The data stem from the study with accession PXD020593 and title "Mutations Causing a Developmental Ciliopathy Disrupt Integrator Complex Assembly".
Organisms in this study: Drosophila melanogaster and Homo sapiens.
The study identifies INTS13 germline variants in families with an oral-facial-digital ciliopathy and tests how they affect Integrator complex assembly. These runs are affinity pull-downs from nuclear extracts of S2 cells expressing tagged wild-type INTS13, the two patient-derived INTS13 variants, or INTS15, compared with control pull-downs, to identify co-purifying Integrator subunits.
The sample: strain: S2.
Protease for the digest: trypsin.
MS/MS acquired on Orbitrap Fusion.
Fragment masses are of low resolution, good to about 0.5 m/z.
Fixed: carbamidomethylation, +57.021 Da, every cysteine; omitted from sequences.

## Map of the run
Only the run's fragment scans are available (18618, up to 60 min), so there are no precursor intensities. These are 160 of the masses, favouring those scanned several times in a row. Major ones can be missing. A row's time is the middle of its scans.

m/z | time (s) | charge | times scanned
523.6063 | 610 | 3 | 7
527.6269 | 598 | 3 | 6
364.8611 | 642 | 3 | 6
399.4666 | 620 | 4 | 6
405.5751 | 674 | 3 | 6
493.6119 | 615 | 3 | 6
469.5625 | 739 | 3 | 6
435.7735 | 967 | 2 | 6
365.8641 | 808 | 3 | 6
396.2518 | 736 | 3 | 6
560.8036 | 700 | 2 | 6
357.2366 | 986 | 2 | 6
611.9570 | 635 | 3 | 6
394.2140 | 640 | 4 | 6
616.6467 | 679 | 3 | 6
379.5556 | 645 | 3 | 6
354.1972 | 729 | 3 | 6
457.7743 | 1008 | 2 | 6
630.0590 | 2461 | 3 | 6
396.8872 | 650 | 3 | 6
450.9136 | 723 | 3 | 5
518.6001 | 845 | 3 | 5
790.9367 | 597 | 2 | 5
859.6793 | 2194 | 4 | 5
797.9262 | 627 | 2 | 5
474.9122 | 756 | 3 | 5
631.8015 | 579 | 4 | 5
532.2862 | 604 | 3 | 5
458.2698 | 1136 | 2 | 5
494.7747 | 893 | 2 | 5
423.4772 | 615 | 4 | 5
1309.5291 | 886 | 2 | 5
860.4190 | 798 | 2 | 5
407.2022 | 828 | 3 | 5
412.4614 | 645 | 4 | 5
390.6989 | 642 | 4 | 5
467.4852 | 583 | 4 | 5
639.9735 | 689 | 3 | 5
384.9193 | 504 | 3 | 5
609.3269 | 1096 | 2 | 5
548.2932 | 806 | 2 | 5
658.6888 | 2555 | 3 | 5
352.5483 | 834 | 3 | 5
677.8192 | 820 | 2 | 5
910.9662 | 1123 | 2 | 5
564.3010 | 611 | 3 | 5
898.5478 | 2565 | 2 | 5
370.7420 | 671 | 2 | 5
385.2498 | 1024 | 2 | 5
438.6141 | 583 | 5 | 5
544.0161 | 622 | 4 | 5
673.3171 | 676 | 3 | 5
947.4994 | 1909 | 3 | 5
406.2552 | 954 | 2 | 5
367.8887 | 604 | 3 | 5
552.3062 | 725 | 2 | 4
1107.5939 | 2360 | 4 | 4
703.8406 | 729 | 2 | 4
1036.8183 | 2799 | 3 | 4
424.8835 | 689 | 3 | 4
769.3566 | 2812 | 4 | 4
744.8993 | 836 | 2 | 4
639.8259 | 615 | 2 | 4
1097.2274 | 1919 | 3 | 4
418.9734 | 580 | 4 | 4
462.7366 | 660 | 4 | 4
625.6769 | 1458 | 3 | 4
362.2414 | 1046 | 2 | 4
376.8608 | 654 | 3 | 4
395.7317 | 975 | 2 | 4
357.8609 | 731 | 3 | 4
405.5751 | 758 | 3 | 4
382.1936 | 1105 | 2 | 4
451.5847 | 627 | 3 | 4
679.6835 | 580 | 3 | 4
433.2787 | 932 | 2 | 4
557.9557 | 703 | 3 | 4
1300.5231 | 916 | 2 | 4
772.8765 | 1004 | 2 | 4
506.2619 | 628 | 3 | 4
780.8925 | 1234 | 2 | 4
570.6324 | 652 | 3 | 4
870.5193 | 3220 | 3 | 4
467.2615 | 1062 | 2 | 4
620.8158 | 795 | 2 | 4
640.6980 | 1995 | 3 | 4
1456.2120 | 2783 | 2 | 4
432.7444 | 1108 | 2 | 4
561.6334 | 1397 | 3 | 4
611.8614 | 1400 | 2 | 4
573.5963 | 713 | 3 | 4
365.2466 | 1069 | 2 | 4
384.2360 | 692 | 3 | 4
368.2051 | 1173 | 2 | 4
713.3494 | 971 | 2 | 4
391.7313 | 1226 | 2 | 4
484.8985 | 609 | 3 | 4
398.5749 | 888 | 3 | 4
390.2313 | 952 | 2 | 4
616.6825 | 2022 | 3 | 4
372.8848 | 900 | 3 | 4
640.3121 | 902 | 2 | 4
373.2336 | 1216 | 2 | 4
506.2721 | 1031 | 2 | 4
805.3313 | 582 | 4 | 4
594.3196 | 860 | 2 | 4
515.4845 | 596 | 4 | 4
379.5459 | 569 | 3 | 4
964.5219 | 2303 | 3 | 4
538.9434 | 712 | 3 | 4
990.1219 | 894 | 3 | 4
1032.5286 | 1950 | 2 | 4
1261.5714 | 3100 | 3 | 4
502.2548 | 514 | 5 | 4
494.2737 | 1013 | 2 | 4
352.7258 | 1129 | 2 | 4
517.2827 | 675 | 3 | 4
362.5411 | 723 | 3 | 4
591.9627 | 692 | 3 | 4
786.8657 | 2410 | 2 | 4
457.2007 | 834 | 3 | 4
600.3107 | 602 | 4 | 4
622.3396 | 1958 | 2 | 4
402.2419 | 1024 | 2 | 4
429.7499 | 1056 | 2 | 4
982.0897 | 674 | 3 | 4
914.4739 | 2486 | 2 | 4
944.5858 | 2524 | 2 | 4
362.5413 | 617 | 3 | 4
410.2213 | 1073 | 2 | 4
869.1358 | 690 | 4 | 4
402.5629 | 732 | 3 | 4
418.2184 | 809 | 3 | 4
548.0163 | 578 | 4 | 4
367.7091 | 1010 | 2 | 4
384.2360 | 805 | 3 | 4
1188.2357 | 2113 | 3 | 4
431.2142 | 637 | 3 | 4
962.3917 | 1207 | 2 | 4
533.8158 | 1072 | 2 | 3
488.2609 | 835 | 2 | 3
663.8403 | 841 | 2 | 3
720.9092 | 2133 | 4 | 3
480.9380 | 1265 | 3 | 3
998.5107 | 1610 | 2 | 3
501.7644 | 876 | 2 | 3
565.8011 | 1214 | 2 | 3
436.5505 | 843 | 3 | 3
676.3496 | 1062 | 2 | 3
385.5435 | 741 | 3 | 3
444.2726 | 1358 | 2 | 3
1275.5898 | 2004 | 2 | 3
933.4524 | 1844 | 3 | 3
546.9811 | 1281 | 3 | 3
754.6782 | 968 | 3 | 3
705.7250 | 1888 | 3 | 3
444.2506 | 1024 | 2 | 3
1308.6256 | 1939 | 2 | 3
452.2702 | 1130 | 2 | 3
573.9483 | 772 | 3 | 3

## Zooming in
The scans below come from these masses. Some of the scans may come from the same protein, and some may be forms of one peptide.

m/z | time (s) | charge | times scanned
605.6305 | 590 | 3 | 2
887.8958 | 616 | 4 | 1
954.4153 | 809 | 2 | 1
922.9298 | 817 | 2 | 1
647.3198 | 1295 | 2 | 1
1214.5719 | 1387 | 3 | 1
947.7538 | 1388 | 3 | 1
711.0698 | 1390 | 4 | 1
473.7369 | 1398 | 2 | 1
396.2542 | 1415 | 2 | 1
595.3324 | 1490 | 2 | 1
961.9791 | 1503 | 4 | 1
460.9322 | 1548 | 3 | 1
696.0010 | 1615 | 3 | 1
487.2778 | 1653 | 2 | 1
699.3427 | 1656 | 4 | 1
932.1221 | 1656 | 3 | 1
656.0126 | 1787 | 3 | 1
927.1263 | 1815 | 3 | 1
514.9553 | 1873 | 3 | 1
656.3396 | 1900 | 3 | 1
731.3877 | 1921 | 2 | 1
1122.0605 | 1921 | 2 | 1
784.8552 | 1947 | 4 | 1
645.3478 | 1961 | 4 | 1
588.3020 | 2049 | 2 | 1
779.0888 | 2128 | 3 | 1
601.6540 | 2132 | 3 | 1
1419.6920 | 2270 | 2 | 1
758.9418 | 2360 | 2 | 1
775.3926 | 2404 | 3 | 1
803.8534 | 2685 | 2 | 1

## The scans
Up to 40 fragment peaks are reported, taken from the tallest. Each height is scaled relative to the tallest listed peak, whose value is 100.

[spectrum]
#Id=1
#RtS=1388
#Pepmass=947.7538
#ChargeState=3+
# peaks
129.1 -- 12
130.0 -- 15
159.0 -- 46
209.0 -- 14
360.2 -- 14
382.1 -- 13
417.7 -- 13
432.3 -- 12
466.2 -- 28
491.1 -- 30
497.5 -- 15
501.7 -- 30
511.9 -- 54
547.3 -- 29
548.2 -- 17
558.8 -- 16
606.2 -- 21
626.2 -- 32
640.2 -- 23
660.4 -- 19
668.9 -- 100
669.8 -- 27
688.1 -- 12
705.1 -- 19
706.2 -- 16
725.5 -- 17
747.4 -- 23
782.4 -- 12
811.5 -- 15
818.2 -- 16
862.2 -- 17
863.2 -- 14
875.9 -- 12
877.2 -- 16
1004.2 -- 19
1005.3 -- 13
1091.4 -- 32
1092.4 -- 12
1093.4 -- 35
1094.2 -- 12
Fragment annotation: 360.2 is y3; 491.1 is y4; 606.2 is y5; 705.1 is y6; 818.2 is y7; 1091.4 is y10; 209.0 is b2; 382.1 is b8(2+); 862.2 is b9; 511.9 is b10(2+); 1093.4 is b11; 547.3 is b11(2+); 640.2 is b12(2+); 668.9 is b13(2+); 725.5 is b14(2+); 811.5 is b16(2+); 875.9 is b17(2+); 129.1 is y1-18; 130.0 is y1-17; 1004.2 is b10-18 or y9; 159.0 is imm W; 1092.4 is y10 13C; 1094.2 is b11 13C
ID: HASHTGDGVCAWGIDGESGEIVDMNVK
Confidence in the match: 99%

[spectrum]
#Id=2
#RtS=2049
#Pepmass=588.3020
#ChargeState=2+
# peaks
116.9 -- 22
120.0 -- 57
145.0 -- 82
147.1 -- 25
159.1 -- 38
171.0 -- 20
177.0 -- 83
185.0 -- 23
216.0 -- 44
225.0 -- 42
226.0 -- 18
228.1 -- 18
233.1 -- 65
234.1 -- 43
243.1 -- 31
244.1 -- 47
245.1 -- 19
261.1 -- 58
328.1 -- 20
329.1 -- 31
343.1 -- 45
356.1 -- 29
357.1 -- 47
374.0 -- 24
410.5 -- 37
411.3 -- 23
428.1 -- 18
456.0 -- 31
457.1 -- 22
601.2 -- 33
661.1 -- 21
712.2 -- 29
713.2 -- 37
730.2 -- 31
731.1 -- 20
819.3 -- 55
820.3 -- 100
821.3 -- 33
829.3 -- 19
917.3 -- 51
Fragment annotation: 177.0 is y2; 234.1 is y3; 261.1 is b2; 374.0 is b3; 601.2 is b5; 730.2 is b6; 829.3 is b7; 243.1 is b2-18; 356.1 is b3-18; 233.1 is a2
ID: EMILNEVLGSA
Confidence in the match: 99%

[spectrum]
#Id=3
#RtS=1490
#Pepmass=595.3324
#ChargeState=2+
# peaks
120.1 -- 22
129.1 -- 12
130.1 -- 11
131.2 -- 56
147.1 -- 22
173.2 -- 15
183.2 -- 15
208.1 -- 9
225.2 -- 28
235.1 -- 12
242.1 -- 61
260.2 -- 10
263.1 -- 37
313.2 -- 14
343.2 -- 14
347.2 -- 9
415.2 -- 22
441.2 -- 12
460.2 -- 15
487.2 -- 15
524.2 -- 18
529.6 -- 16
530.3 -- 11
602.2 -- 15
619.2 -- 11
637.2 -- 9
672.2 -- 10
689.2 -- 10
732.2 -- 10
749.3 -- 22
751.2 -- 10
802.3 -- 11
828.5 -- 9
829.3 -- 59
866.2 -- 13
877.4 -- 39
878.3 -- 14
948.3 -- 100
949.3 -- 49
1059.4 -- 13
Fragment annotation: 147.1 is y1; 260.2 is y2; 487.2 is y4; 602.2 is y5; 749.3 is y6; 877.4 is y8; 948.3 is y9; 242.1 is b2; 313.2 is b3; 441.2 is b5; 129.1 is y1-18; 732.2 is y6-17; 225.2 is b2-17; 120.1 is imm F; 878.3 is y8 13C; 949.3 is y9 13C
ID: LQAGAFDNLLK
Confidence in the match: 99%

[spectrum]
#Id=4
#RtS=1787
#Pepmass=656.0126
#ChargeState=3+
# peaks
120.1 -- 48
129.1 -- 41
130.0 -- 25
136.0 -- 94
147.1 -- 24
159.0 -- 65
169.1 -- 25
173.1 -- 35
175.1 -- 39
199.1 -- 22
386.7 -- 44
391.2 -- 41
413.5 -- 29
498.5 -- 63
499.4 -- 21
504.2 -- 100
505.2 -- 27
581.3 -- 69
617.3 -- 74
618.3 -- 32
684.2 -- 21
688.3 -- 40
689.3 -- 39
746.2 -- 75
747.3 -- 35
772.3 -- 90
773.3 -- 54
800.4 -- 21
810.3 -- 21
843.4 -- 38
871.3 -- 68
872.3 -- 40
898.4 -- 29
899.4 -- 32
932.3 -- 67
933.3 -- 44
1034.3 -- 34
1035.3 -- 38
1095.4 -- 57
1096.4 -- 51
Fragment annotation: 175.1 is y1; 391.2 is y3; 617.3 is y5; 746.2 is y6; 932.3 is y7; 1095.4 is y8; 772.3 is b7; 386.7 is b7(2+); 871.3 is b8; 129.1 is a1; 504.2 is y4 or b4; 120.1 is imm F; 136.0 is imm Y; 159.0 is imm W; 618.3 is y5 13C; 747.3 is y6 13C; 773.3 is b7 13C; 872.3 is b8 13C; 933.3 is y7 13C
ID: RLSFPNGVYWELLSER
Confidence in the match: 99%

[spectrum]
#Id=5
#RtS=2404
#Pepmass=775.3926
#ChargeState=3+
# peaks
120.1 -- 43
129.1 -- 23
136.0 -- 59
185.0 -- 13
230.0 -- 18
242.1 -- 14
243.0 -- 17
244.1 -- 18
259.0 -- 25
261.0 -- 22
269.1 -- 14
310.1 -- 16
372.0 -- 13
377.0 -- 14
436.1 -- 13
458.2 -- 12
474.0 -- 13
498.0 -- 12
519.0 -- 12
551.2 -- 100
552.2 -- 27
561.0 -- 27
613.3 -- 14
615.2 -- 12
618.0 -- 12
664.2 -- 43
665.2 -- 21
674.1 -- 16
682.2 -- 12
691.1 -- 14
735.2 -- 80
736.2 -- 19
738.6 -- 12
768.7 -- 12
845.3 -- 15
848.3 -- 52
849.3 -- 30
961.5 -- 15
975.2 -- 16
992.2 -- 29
Fragment annotation: 310.1 is y2; 551.2 is y5; 664.2 is y6; 735.2 is y7; 848.3 is y8; 961.5 is y9; 768.7 is y14(2+); 230.0 is b2; 561.0 is b5; 674.1 is b6; 845.3 is b8; 992.2 is b9; 618.0 is b11(2+); 682.2 is b12(2+); 738.6 is b13(2+); 436.1 is y4-18; 975.2 is b9-17; 120.1 is imm F; 136.0 is imm Y; 552.2 is y5 13C; 665.2 is y6 13C; 736.2 is y7 13C; 849.3 is y8 13C
ID: TQDSEINGFIEELIALPSGYK
Confidence in the match: 99%

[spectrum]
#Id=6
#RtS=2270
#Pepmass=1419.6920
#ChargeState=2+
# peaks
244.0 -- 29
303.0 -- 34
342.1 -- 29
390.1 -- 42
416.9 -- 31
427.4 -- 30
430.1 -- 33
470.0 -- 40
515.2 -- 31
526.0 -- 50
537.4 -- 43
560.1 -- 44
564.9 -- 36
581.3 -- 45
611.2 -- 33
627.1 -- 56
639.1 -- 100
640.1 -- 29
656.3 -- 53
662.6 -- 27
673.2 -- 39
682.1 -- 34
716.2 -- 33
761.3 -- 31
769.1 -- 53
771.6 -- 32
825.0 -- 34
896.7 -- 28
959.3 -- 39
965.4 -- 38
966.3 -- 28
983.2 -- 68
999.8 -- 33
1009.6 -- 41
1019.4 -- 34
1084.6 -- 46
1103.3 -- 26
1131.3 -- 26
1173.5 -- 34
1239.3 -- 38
Fragment annotation: 303.0 is y2; 390.1 is y3; 682.1 is y5; 965.4 is y8; 526.0 is b5; 673.2 is b6; 656.3 is b6-17; 966.3 is y8 13C
ID: LLNNAFIPFGDIADIQMPADYESQR
Confidence in the match: 90%

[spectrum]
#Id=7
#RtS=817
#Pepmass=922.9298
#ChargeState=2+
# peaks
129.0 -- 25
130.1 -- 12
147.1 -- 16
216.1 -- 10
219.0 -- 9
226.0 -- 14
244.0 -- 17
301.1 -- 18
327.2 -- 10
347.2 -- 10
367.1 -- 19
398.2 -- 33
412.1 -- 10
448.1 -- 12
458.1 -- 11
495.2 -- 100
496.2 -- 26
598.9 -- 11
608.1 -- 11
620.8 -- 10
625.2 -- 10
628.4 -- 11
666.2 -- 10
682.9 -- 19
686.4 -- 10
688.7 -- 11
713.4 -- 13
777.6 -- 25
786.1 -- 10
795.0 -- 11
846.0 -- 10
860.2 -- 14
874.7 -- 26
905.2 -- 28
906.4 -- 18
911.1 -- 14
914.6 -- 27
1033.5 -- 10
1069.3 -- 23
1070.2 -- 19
Fragment annotation: 147.1 is y1; 301.1 is y3; 398.2 is y4; 495.2 is y5; 1069.3 is y10; 448.1 is b5; 129.0 is y1-18; 244.0 is b3-18; 496.2 is y5 13C; 1070.2 is y10 13C
ID: SSSVSSQISEDNEPPPGK
Confidence in the match: 90%

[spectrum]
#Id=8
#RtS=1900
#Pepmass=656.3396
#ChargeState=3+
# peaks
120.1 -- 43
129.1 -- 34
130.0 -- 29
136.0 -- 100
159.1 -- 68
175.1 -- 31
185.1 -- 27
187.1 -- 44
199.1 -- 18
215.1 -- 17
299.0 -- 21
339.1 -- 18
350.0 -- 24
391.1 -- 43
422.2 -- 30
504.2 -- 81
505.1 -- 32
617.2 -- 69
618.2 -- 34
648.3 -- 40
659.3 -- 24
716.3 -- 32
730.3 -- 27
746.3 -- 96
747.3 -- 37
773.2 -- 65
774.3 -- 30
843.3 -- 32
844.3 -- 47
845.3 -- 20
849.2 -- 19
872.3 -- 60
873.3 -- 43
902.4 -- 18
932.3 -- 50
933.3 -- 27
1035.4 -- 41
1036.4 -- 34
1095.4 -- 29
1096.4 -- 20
Compared with scan 4, this peptide measures about 0.98 Da heavier. Shared peaks include that scan's y1, y3, y5, y6, y7 and y8.
Fragment annotation: 175.1 is y1; 391.1 is y3; 617.2 is y5; 746.3 is y6; 932.3 is y7; 1095.4 is y8; 849.2 is y14(2+); 716.3 is b6; 773.2 is b7; 872.3 is b8; 1035.4 is b9; 339.1 is b3-18; 129.1 is a1; 504.2 is y4 or b4; 120.1 is imm F; 136.0 is imm Y; 159.1 is imm W; 618.2 is y5 13C; 747.3 is y6 13C; 774.3 is b7 13C; 873.3 is b8 13C; 933.3 is y7 13C; 1096.4 is y8 13C
ID: RLSFPN[+0.9840]GVYWELLSER
Confidence in the match: 80%
Alternative assignments: something unlisted (prob. 20%)

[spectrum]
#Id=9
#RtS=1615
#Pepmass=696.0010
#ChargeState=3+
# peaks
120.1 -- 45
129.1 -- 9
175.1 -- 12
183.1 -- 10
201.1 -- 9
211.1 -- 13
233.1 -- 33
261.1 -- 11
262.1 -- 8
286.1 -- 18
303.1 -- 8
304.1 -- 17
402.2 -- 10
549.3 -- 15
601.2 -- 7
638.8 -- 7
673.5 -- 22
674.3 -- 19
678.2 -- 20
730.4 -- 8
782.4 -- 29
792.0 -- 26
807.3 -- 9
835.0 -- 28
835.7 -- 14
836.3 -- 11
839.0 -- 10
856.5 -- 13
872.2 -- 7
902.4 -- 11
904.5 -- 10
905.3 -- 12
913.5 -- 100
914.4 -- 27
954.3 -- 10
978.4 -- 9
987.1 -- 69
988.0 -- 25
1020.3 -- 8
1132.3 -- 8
Fragment annotation: 175.1 is y1; 303.1 is y2; 402.2 is y3; 549.3 is y4; 678.2 is y5; 807.3 is y6; 954.3 is y7; 792.0 is y12(2+); 856.5 is y13(2+); 913.5 is y14(2+); 987.1 is y15(2+); 261.1 is b2; 902.4 is b7; 1132.3 is b9; 286.1 is y2-17; 904.5 is y14-18(2+); 233.1 is a2; 978.4 is y15-17(2+) or y15-18(2+); 120.1 is imm F
ID: IFNEIREDDFEEFVQR
Confidence in the match: 99%

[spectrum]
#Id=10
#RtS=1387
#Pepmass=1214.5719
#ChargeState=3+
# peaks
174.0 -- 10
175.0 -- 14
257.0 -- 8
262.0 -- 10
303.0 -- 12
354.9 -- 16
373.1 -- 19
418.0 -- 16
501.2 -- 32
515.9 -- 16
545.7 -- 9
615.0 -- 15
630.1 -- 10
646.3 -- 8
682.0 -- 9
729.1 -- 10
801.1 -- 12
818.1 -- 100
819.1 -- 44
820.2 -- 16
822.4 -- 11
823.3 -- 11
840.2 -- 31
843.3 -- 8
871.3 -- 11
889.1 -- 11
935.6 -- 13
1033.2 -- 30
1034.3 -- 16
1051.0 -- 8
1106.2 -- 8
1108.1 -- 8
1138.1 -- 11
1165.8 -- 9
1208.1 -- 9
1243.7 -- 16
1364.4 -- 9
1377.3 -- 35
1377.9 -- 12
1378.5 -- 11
Fragment annotation: 175.0 is y1; 501.2 is y4; 630.1 is y5; 840.2 is y7; 682.0 is y19(3+); 1051.0 is y20(2+); 1108.1 is y21(2+); 1208.1 is y23(2+); 1243.7 is y24(2+); 1377.3 is y27(2+); 174.0 is b1; 418.0 is b3; 818.1 is b7; 889.1 is b8; 935.6 is b19(2+); 822.4 is y7-18; 615.0 is b5-18; 729.1 is b6-18; 801.1 is b7-17; 871.3 is b8-18; 303.0 is y2 or b2; 819.1 is b7 13C
ID: [+42.0106]-MEDQSNAAPAVAAENGGNTAQEVSSTTQPIEPTKR
Confidence in the match: 90%

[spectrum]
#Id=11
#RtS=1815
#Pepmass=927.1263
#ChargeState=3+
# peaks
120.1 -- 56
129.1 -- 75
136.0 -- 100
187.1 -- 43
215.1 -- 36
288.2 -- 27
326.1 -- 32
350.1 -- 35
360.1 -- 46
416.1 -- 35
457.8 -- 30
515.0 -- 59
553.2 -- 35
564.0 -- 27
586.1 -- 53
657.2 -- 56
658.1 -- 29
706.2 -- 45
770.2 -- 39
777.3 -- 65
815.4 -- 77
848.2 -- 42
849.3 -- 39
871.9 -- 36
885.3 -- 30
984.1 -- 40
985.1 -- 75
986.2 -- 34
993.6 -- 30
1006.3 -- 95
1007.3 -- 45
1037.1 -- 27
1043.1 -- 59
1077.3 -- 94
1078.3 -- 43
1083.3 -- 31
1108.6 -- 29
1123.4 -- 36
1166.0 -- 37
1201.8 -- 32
Fragment annotation: 288.2 is y2; 706.2 is y5; 777.3 is y6; 848.2 is y7; 1006.3 is y9; 1077.3 is y10; 815.4 is y15(2+); 871.9 is y16(2+); 993.6 is y18(2+); 1043.1 is y19(2+); 1166.0 is y21(2+); 1201.8 is y22(2+); 215.1 is b2; 564.0 is b5; 360.1 is b3-18; 350.1 is a3; 1037.1 is b20(2+) or b9; 1108.6 is y20(2+) or b21-18(2+); 136.0 is imm Y; 1007.3 is y9 13C; 1078.3 is y10 13C
ID: LTYADMVQDIKPDIVAGTAACEEIR
Confidence in the match: 99%

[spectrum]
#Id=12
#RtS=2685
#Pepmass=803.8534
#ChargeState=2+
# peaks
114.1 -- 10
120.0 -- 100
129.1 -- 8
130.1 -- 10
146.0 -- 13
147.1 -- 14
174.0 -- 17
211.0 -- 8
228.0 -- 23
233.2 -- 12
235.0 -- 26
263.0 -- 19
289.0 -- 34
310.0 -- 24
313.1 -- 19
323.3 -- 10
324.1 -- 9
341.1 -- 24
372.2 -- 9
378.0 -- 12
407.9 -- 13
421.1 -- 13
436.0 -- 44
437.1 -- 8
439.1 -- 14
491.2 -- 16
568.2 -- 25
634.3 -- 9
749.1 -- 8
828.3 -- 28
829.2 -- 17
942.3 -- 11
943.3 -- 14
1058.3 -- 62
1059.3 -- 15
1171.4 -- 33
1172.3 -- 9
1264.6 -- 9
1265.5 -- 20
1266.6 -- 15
Fragment annotation: 147.1 is y1; 310.0 is y2; 439.1 is y3; 568.2 is y4; 828.3 is y6; 943.3 is y7; 1058.3 is y8; 1171.4 is y9; 174.0 is b1; 289.0 is b2; 436.0 is b3; 129.1 is y1-18; 421.1 is y3-18; 146.0 is a1; 120.0 is imm F; 437.1 is b3 13C; 829.2 is y6 13C; 1059.3 is y8 13C; 1172.3 is y9 13C
ID: [+42.0106]-MDFIDDFIEEYK
Confidence in the match: 99%

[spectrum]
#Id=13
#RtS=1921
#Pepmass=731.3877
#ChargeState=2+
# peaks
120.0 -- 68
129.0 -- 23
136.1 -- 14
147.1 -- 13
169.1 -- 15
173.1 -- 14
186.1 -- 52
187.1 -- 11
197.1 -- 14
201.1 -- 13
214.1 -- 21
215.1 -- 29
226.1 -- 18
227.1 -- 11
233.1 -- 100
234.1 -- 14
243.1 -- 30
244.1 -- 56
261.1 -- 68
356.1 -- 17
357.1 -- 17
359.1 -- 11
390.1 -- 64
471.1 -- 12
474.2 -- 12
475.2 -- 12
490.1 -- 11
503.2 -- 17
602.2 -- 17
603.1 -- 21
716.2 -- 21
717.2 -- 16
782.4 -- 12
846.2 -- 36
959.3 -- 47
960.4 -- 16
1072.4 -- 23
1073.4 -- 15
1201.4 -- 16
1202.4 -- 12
Fragment annotation: 147.1 is y1; 244.1 is y2; 357.1 is y3; 471.1 is y4; 602.2 is y5; 717.2 is y6; 359.1 is y6(2+); 846.2 is y7; 959.3 is y8; 1072.4 is y9; 261.1 is b2; 390.1 is b3; 503.2 is b4; 129.0 is y1-18; 226.1 is y2-18; 243.1 is b2-18; 233.1 is a2; 475.2 is a4; 1201.4 is y10 or b10-17; 960.4 is y8 13C; 1073.4 is y9 13C
ID: FLEIIEDMNIPK
Confidence in the match: 99%

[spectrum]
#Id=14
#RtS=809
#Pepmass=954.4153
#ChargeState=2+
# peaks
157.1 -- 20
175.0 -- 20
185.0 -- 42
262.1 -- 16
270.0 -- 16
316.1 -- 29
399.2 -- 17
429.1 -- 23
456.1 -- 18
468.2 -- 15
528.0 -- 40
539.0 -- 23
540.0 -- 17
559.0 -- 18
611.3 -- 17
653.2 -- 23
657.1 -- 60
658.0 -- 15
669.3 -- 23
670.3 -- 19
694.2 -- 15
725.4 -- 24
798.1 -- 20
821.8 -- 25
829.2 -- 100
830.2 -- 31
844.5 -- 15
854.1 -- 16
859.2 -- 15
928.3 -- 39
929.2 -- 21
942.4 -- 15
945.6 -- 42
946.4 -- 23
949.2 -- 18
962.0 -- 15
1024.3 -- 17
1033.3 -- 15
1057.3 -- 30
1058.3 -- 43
Fragment annotation: 175.0 is y1; 262.1 is y2; 399.2 is y3; 528.0 is y4; 657.1 is y5; 829.2 is y7; 928.3 is y8; 1057.3 is y9; 185.0 is b2; 429.1 is b4; 157.1 is a2 or y1-18; 945.6 is prec-18(2+); 658.0 is y5 13C; 830.2 is y7 13C; 929.2 is y8 13C
ID: IAEDGTTYEVGDEEHSR
Confidence in the match: 99%

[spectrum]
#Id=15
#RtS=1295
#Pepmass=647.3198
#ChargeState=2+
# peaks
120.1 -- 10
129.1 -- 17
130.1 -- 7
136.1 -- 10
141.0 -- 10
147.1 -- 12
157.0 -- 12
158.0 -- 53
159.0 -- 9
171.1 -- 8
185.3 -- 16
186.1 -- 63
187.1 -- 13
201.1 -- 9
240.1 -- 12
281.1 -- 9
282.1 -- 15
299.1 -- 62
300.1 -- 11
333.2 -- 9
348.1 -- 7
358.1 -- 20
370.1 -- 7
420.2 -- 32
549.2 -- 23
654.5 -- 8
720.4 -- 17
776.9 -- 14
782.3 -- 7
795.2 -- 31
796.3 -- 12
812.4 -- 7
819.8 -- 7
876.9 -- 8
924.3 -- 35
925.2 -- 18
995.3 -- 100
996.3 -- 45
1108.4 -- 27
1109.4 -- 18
Fragment annotation: 147.1 is y1; 333.2 is y3; 420.2 is y4; 549.2 is y5; 795.2 is y7; 924.3 is y8; 995.3 is y9; 1108.4 is y10; 186.1 is b2; 299.1 is b3; 370.1 is b4; 129.1 is y1-18; 281.1 is b3-18; 282.1 is b3-17; 158.0 is a2; 120.1 is imm F; 796.3 is y7 13C; 925.2 is y8 13C; 996.3 is y9 13C; 1109.4 is y10 13C
ID: NAIAEFVESGEK
Confidence in the match: 99%

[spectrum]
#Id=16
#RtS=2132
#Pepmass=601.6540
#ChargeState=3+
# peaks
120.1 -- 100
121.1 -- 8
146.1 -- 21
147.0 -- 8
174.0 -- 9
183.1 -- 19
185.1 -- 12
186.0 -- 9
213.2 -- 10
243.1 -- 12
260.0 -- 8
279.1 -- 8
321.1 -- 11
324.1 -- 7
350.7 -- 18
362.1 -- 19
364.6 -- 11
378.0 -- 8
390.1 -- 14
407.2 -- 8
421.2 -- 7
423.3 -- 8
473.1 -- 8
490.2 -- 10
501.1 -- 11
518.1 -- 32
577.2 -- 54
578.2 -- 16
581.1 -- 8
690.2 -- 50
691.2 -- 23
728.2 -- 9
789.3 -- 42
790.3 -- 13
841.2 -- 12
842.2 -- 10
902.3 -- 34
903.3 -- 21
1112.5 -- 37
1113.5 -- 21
Fragment annotation: 147.0 is y1; 362.1 is y3; 490.2 is y4; 577.2 is y5; 690.2 is y6; 789.3 is y7; 902.3 is y8; 1112.5 is y10; 174.0 is b1; 321.1 is b2; 378.0 is b3; 473.1 is y4-17; 146.1 is a1; 120.1 is imm F; 578.2 is y5 13C; 790.3 is y7 13C; 903.3 is y8 13C
ID: [+42.0106]-MFGGQQPILVLSQNTK
Confidence in the match: 99%

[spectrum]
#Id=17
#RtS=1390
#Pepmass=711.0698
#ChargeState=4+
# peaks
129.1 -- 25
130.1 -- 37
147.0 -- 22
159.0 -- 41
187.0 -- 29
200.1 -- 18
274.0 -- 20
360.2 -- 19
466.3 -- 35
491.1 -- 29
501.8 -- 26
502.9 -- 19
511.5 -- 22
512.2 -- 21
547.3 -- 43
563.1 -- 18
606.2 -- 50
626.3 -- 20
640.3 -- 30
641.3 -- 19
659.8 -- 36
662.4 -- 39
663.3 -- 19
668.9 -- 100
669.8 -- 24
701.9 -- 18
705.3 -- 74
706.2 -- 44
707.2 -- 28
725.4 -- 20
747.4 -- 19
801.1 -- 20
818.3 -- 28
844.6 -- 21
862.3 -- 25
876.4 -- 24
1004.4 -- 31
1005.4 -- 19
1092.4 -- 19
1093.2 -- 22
Same neutral mass as scan 1, in a different charge state and at about the same time. Recurring here: scan 1's b13(2+), b14(2+), b17(2+), y3, y4, y5, y6 and y7.
Fragment annotation: 147.0 is y1; 360.2 is y3; 491.1 is y4; 606.2 is y5; 705.3 is y6; 818.3 is y7; 1004.4 is y9; 862.3 is b9; 511.5 is b10(2+); 1093.2 is b11; 547.3 is b11(2+); 640.3 is b12(2+); 668.9 is b13(2+); 725.4 is b14(2+); 876.4 is b17(2+); 659.8 is b13-18(2+); 563.1 is a6; 159.0 is imm W; 1005.4 is y9 13C
ID: HASHTGDGVCAWGIDGESGEIVDMNVK
Confidence in the match: 99%

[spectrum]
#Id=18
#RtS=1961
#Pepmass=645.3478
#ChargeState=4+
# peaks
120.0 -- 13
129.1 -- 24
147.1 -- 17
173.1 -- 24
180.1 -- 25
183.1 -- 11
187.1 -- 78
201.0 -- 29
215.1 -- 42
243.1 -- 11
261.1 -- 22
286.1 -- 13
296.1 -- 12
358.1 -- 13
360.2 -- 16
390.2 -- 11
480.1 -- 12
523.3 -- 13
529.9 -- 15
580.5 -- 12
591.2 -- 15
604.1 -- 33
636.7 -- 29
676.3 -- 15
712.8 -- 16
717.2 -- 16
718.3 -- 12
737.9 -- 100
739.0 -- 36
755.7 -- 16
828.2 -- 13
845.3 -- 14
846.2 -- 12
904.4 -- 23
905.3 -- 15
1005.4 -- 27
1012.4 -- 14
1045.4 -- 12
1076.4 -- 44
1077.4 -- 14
Fragment annotation: 147.1 is y1; 390.2 is y3; 604.1 is y5; 717.2 is y6; 845.3 is y7; 523.3 is y9(2+); 636.7 is y17(3+); 712.8 is y19(3+); 755.7 is y20(3+); 201.0 is b2; 129.1 is y1-18; 183.1 is b2-18; 296.1 is b3-18; 173.1 is a2; 286.1 is a3; 1045.4 is y9 or b19(2+)
ID: EALEDIVGHLQSQLSIQLDVKDK
Confidence in the match: 99%

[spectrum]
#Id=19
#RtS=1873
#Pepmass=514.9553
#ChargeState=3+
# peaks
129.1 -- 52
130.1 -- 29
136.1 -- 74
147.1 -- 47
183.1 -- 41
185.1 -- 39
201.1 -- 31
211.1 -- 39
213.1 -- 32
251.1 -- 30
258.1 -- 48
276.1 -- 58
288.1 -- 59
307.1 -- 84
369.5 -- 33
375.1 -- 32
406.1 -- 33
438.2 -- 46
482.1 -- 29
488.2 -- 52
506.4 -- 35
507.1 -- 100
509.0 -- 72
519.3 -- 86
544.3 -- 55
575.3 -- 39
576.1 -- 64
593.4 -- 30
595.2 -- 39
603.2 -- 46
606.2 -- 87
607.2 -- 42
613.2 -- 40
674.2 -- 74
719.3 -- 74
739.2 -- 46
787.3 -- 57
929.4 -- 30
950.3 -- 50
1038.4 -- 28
Fragment annotation: 147.1 is y1; 276.1 is y2; 375.1 is y3; 488.2 is y4; 603.2 is y5; 674.2 is y6; 787.3 is y7; 950.3 is y8; 544.3 is y9(2+); 1038.4 is b9-17; 509.0 is prec-18(3+); 136.1 is imm Y
ID: QTLLHYLADLVEK
Confidence in the match: 99%

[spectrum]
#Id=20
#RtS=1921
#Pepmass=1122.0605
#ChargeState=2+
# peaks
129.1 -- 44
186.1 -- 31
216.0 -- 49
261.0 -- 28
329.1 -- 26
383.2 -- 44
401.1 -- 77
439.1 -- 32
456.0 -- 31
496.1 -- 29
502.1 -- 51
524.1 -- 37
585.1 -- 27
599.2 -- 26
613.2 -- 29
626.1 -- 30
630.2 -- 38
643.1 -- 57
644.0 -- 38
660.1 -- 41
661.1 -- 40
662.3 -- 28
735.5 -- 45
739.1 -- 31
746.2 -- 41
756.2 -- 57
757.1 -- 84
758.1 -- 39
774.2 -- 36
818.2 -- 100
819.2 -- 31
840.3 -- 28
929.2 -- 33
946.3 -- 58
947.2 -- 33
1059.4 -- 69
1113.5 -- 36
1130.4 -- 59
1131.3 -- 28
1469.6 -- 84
Fragment annotation: 502.1 is y4; 630.2 is y5; 818.2 is y7; 946.3 is y8; 1059.4 is y9; 1130.4 is y10; 1469.6 is y13; 735.5 is y13(2+); 216.0 is b2; 401.1 is b4; 774.2 is b7; 129.1 is y1-18; 613.2 is y5-17; 383.2 is b4-18; 643.1 is b6-18; 756.2 is b7-18; 757.1 is b7-17; 746.2 is a7; 758.1 is b7-17 13C; 819.2 is y7 13C; 947.2 is y8 13C; 1131.3 is y10 13C
ID: NTGQMELPLEALQGMQNLQK
Confidence in the match: 99%

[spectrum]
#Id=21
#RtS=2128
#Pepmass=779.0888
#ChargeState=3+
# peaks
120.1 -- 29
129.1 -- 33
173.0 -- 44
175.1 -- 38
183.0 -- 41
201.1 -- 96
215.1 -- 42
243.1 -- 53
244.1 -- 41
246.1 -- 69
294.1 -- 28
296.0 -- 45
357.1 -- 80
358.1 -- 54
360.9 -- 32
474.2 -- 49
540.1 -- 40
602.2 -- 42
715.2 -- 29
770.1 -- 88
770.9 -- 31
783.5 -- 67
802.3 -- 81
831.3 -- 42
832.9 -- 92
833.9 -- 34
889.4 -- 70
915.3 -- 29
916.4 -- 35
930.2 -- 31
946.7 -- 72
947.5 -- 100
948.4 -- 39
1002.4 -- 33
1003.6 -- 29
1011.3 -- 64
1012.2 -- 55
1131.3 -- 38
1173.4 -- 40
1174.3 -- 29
Against scan 18, the neutral mass is about 243.12 Da lighter. Recurring here: that scan's b2. Shifted by that mass: that scan's y5 to 360.9 (y3 here), y6 to 474.2 (y4 here), y7 to 602.2 (y5 here).
Fragment annotation: 246.1 is y2; 360.9 is y3; 474.2 is y4; 602.2 is y5; 715.2 is y6; 802.3 is y7; 915.3 is y8; 783.5 is y14(2+); 832.9 is y15(2+); 889.4 is y16(2+); 947.5 is y17(2+); 1011.3 is y18(2+); 201.1 is b2; 770.1 is b7; 129.1 is y1-18; 183.0 is b2-18; 173.0 is a2; 770.9 is b7 13C
ID: EALEDIVGHLQSQLSIQLDVK
Confidence in the match: 99%

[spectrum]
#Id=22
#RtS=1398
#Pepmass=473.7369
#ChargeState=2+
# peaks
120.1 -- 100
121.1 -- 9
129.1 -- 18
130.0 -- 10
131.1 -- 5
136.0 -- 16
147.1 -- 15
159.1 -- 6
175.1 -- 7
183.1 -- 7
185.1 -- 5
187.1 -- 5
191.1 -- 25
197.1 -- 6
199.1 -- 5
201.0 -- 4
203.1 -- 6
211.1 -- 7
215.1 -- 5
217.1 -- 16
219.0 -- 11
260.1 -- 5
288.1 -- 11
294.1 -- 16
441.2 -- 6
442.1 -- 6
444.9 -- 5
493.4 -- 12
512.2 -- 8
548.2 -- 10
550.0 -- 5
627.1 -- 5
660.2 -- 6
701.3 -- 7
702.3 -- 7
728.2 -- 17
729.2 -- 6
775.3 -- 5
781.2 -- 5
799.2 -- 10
Fragment annotation: 147.1 is y1; 294.1 is y2; 441.2 is y3; 512.2 is y4; 728.2 is y6; 799.2 is y7; 219.0 is b2; 129.1 is y1-18; 201.0 is b2-18; 191.1 is a2; 729.2 is y6 13C
ID: FATDAFFK
Confidence in the match: 99%

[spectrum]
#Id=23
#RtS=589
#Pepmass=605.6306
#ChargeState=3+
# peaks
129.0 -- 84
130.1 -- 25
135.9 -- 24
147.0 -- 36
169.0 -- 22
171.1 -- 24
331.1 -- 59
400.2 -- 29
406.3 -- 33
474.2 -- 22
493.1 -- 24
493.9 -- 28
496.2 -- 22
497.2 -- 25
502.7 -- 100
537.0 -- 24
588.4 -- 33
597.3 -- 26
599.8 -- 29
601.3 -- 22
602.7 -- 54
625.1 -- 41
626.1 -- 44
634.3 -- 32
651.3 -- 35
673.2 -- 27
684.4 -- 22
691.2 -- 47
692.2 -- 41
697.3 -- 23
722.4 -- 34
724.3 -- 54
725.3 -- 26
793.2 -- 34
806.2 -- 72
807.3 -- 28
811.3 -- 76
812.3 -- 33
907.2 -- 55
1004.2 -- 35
Fragment annotation: 147.0 is y1; 331.1 is y3; 634.3 is y6; 691.2 is y7; 806.2 is y8; 907.2 is y9; 1004.2 is y10; 502.7 is y10(2+); 496.2 is b5; 625.1 is b6; 811.3 is b8; 406.3 is b8(2+); 129.0 is y1-18; 673.2 is y7-18; 597.3 is a6; 724.3 is b7 or y14(2+); 599.8 is prec-18(3+); 807.3 is y8 13C; 812.3 is b8 13C
ID: KPAAQEVSPTN[+0.9840]GSSEPSK
Confidence in the match: 90%

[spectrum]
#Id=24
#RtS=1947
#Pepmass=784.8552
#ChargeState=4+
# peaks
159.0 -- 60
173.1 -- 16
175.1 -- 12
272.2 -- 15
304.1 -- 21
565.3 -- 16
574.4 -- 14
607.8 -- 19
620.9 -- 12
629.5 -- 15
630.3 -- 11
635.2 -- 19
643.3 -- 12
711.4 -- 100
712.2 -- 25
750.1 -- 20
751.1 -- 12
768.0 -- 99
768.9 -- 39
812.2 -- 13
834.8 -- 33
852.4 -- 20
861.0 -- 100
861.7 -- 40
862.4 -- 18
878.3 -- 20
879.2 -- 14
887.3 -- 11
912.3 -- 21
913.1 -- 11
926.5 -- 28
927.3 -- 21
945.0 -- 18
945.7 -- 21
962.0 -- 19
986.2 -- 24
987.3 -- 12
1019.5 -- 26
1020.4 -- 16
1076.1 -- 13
Fragment annotation: 175.1 is y1; 750.1 is y6; 878.3 is y7; 565.3 is y9(2+); 711.4 is y11(2+); 768.0 is y12(2+); 861.0 is y13(2+); 574.4 is y13(3+); 926.5 is y14(2+); 962.0 is y15(2+); 1019.5 is y16(2+); 1076.1 is y17(2+); 912.3 is y22(3+); 173.1 is b2; 304.1 is b3; 887.3 is b8; 986.2 is b9; 607.8 is b11(2+); 643.3 is b12(2+); 635.2 is y5 or b6; 834.8 is y20(3+) or b21(3+); 159.0 is imm W; 751.1 is y6 13C; 879.2 is y7 13C; 987.3 is b9 13C
ID: DGMVTMHDVLDAMWLYENHKDESMLR
Confidence in the match: 99%

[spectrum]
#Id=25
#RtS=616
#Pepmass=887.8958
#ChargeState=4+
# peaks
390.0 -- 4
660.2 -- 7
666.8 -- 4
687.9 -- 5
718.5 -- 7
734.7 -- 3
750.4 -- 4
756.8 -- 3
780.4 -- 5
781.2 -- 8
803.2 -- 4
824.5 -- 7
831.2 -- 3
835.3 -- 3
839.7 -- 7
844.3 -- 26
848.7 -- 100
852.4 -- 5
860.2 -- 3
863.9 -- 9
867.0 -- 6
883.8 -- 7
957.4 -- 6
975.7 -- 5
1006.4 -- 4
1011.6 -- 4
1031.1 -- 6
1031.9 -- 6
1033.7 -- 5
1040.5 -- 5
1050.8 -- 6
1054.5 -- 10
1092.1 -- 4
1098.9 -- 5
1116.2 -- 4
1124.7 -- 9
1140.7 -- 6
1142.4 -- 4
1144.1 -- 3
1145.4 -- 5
Fragment annotation: 660.2 is y6; 1124.7 is y12; 975.7 is y21(2+); 1140.7 is y25(2+); 780.4 is y7-17; 844.3 is y27(3+) or y18-18(2+)
ID: GTPGSGSSQSNGHNSGAN[+0.9840]GSTGSSVHLAGAGAHPSNTNK via the M+1 peak
Confidence in the match: 45%
Alternative assignments: GTPGSGSSQSN[+0.9840]GHNSGANGSTGSSVHLAGAGAHPSNTNK via the M+1 peak (prob. 30%); GTPGSGSSQSNGHN[+0.9840]SGANGSTGSSVHLAGAGAHPSNTNK via the M+1 peak (prob. 5%); something unlisted (prob. 20%)

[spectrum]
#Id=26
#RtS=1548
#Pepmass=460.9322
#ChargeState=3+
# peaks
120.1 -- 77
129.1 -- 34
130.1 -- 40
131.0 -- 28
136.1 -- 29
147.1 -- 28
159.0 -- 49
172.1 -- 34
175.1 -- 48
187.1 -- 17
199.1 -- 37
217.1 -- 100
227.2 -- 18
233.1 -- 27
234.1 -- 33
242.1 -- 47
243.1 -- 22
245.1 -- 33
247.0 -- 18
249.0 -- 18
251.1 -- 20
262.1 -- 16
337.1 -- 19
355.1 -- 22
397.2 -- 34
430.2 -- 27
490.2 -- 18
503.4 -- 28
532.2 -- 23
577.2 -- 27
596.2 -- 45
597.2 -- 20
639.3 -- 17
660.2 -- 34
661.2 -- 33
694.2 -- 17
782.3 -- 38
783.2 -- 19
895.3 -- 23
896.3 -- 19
Fragment annotation: 147.1 is y1; 397.2 is y3; 596.2 is y5; 782.3 is y6; 895.3 is y7; 245.1 is b2; 242.1 is y2-18; 217.1 is a2; 159.0 is imm W; 597.2 is y5 13C; 783.2 is y6 13C
ID: MLLQLWAQHLK
Confidence in the match: 99%

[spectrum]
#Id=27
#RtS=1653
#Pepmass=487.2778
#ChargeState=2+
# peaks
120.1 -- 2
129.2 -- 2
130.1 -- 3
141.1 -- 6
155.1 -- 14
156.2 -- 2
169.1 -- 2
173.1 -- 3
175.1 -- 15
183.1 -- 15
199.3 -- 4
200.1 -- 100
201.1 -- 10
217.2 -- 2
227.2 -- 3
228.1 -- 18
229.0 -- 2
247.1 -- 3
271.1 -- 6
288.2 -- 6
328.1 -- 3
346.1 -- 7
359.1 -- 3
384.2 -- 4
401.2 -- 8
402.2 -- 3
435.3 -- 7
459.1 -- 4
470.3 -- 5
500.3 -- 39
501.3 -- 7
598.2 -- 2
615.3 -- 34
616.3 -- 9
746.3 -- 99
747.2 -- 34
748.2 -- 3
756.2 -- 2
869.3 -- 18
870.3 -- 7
Fragment annotation: 175.1 is y1; 288.2 is y2; 401.2 is y3; 500.3 is y4; 615.3 is y5; 746.3 is y6; 228.1 is b2; 359.1 is b3; 271.1 is y2-17; 384.2 is y3-17; 200.1 is a2; 402.2 is y3 13C; 501.3 is y4 13C; 616.3 is y5 13C; 747.2 is y6 13C
ID: NIMDVLIR
Confidence in the match: 99%

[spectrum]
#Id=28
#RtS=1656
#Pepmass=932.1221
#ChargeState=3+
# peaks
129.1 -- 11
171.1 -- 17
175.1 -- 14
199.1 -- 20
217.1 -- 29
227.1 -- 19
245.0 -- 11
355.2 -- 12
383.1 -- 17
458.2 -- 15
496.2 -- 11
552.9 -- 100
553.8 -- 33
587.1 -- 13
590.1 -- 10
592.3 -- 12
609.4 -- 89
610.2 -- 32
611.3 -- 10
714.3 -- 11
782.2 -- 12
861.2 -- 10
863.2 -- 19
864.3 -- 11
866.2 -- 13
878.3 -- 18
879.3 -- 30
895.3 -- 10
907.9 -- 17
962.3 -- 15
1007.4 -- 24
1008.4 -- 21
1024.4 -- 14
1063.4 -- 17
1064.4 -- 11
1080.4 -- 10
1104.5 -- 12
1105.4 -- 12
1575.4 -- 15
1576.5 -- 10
Fragment annotation: 458.2 is y4; 587.1 is y5; 863.2 is y7; 962.3 is y8; 1063.4 is y9; 245.0 is b2; 866.2 is b16(2+); 1104.5 is b20(2+); 129.1 is y1-18; 227.1 is b2-18; 714.3 is b7-18; 907.9 is b17-18(2+); 217.1 is a2 or y2-17; 864.3 is y7 13C; 1064.4 is y9 13C
ID: MLSSLSIHQFMGVDNATVYLESHSK
Confidence in the match: 90%

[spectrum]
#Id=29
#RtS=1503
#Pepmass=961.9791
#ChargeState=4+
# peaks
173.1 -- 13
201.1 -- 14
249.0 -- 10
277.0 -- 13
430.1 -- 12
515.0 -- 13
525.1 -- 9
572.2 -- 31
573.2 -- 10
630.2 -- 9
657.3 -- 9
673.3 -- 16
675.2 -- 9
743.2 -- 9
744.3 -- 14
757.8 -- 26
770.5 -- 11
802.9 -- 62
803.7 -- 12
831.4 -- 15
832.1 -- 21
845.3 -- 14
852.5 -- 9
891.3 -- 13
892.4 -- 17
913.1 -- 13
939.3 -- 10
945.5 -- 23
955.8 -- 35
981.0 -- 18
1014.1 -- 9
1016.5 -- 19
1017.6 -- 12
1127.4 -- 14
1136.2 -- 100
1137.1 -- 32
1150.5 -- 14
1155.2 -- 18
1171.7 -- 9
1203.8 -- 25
Fragment annotation: 572.2 is y5; 673.3 is y6; 744.3 is y7; 845.3 is y8; 852.5 is y17(2+); 945.5 is y19(2+); 981.0 is y20(2+); 1016.5 is y21(2+); 1136.2 is y24(2+); 757.8 is y24(3+); 1171.7 is y25(2+); 201.1 is b2; 430.1 is b4; 630.2 is b6; 743.2 is b7; 525.1 is b5-18; 939.3 is b9-18; 173.1 is a2; 1127.4 is y24-17(2+) or y24-18(2+); 573.2 is y5 13C
ID: SLNDLSLTITTGGETAPAAAAGEGGEKAESAETATPVQTK
Confidence in the match: 90%

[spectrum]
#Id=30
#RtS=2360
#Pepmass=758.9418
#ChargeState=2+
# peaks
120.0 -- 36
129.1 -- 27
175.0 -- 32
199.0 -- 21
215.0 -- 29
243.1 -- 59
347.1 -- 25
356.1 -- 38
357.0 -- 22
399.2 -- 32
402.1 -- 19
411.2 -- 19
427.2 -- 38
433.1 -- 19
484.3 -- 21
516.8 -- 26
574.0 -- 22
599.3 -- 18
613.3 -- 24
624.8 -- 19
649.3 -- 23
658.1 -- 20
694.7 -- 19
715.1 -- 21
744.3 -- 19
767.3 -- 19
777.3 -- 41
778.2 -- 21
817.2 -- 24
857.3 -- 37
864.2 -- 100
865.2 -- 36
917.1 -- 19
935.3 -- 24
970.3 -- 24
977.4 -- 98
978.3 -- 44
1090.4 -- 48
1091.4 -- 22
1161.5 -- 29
Fragment annotation: 175.0 is y1; 402.1 is y3; 777.3 is y6; 864.2 is y7; 433.1 is y7(2+); 977.4 is y8; 1090.4 is y9; 1161.5 is y10; 243.1 is b2; 356.1 is b3; 427.2 is b4; 613.3 is y5-17; 215.0 is a2; 399.2 is a4; 120.0 is imm F; 778.2 is y6 13C; 865.2 is y7 13C; 978.3 is y8 13C; 1091.4 is y9 13C
ID: LELAILSFLDQVR
Confidence in the match: 99%

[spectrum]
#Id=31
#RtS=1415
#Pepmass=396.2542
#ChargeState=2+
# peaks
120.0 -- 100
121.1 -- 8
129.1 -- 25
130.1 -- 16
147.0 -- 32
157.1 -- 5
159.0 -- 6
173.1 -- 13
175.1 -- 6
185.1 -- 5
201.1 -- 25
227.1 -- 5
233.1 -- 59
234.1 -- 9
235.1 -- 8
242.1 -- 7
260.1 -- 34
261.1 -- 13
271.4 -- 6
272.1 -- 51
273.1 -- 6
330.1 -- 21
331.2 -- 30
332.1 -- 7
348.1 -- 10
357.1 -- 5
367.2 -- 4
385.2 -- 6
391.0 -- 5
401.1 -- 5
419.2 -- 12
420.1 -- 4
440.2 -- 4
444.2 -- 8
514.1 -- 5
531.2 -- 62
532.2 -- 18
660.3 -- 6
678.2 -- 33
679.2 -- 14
Fragment annotation: 147.0 is y1; 260.1 is y2; 331.2 is y3; 444.2 is y4; 531.2 is y5; 678.2 is y6; 261.1 is b2; 348.1 is b3; 129.1 is y1-18; 242.1 is y2-18; 660.3 is y6-18; 330.1 is b3-18; 233.1 is a2; 120.0 is imm F; 679.2 is y6 13C
ID: LFSLALK
Confidence in the match: 99%

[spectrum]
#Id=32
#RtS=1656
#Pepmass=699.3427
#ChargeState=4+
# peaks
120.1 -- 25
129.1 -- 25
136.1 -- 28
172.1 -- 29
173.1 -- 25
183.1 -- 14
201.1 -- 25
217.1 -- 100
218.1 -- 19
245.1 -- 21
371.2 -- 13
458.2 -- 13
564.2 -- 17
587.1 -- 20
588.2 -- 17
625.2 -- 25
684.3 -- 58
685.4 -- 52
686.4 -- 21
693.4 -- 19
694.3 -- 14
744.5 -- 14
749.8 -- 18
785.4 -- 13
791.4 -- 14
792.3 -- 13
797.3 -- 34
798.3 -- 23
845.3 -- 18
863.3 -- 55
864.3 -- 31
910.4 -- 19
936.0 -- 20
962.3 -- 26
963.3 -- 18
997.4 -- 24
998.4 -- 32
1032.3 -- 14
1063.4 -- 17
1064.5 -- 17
Same neutral mass as scan 28, in a different charge state and at about the same time. The peaks in common include scan 28's b2, y4, y5, y7, y8 and y9.
Fragment annotation: 371.2 is y3; 458.2 is y4; 587.1 is y5; 863.3 is y7; 962.3 is y8; 1063.4 is y9; 1032.3 is y18(2+); 245.1 is b2; 997.4 is b9; 129.1 is y1-18; 845.3 is y7-18; 217.1 is a2; 120.1 is imm F; 136.1 is imm Y; 864.3 is y7 13C
ID: MLSSLSIHQFMGVDNATVYLESHSK
Confidence in the match: 99%

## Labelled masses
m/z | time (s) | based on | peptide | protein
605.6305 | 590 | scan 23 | KPAAQEVSPTN[+0.9840]GSSEPSK | Nop60B
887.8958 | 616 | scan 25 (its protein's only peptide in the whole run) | GTPGSGSSQSNGHNSGAN[+0.9840]GSTGSSVHLAGAGAHPSNTNK via the M+1 peak (only a guess) | EG:115C2.8, if the peptide is right (rests on one peptide)
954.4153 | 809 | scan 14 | IAEDGTTYEVGDEEHSR | cDIP
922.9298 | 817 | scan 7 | SSSVSSQISEDNEPPPGK | LD24355p (Q9W1C8)
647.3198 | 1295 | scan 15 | NAIAEFVESGEK | LD02427p (Q8MRD8)
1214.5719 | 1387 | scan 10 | [+42.0106]-MEDQSNAAPAVAAENGGNTAQEVSSTTQPIEPTKR | lost
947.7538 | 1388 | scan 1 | HASHTGDGVCAWGIDGESGEIVDMNVK | CCT3
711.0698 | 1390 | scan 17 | HASHTGDGVCAWGIDGESGEIVDMNVK | CCT3
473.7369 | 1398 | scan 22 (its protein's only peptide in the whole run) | FATDAFFK | mael (rests on one peptide)
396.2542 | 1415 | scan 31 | LFSLALK | LD24355p (Q9W1C8)
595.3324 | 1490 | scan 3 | LQAGAFDNLLK | cDIP
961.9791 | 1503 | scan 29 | SLNDLSLTITTGGETAPAAAAGEGGEKAESAETATPVQTK | lost
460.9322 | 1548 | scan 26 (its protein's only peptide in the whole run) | MLLQLWAQHLK | vers (rests on one peptide)
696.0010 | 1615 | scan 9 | IFNEIREDDFEEFVQR | dia
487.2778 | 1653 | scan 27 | NIMDVLIR | cDIP
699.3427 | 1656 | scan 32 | MLSSLSIHQFMGVDNATVYLESHSK | LD24355p (Q9W1C8)
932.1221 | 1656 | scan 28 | MLSSLSIHQFMGVDNATVYLESHSK | LD24355p (Q9W1C8)
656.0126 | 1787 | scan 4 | RLSFPNGVYWELLSER | lost
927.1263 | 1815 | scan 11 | LTYADMVQDIKPDIVAGTAACEEIR | dia
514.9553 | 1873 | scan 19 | QTLLHYLADLVEK | dia
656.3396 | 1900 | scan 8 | RLSFPN[+0.9840]GVYWELLSER (uncertain) | lost, if the peptide is right
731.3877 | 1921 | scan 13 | FLEIIEDMNIPK | dia
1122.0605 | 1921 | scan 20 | NTGQMELPLEALQGMQNLQK | cDIP
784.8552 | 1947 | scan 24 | DGMVTMHDVLDAMWLYENHKDESMLR | Nop60B
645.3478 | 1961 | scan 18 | EALEDIVGHLQSQLSIQLDVKDK | CCT3
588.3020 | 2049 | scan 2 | EMILNEVLGSA | dia
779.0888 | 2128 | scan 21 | EALEDIVGHLQSQLSIQLDVK | CCT3
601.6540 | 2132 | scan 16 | [+42.0106]-MFGGQQPILVLSQNTK | CCT3
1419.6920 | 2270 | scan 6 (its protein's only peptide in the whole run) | LLNNAFIPFGDIADIQMPADYESQR | cyp33 (rests on one peptide)
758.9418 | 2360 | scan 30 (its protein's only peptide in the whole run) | LELAILSFLDQVR | Ranbp16 (rests on one peptide)
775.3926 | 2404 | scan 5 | TQDSEINGFIEELIALPSGYK | FI01442p (A8E6I7)
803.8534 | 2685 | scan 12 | [+42.0106]-MDFIDDFIEEYK | LD24355p (Q9W1C8)

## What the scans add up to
- Scans 1, 16, 17, 18 and 21: 4 peptides of T-complex protein 1 subunit gamma (CCT3, P48605). These scans cover residues 1-16, 129-151 and 466-492 of its 544 residues.
- Scans 2, 9, 11, 13 and 19: 5 peptides of Protein diaphanous (dia, P48608). These scans cover residues 71-82, 346-361, 774-798, 847-859 and 1081-1091 of its 1091 residues.
- Scans 3, 14, 20 and 27: 4 peptides of Common Dpr-interacting protein (cDIP, Q9VDD5). These scans cover residues 80-96, 180-190, 378-397 and 436-443 of its 554 residues.
- Scans 4, 10 and 29: 3 peptides of LD30155p (lost, Q9VN21). These scans cover residues 1-35, 241-256 and 445-484 of its 545 residues. Scan 8 may belong here too.
- Scans 7, 12, 28, 31 and 32: 4 peptides of LD24355p (Dmel\CG3163, Q9W1C8). These scans cover residues 1-12, 261-278, 291-297 and 344-368 of its 368 residues.
- Scans 23 and 24: 2 peptides of H/ACA ribonucleoprotein complex subunit 4 (Nop60B, O44081). These scans cover residues 256-281 and 421-438 of its 508 residues.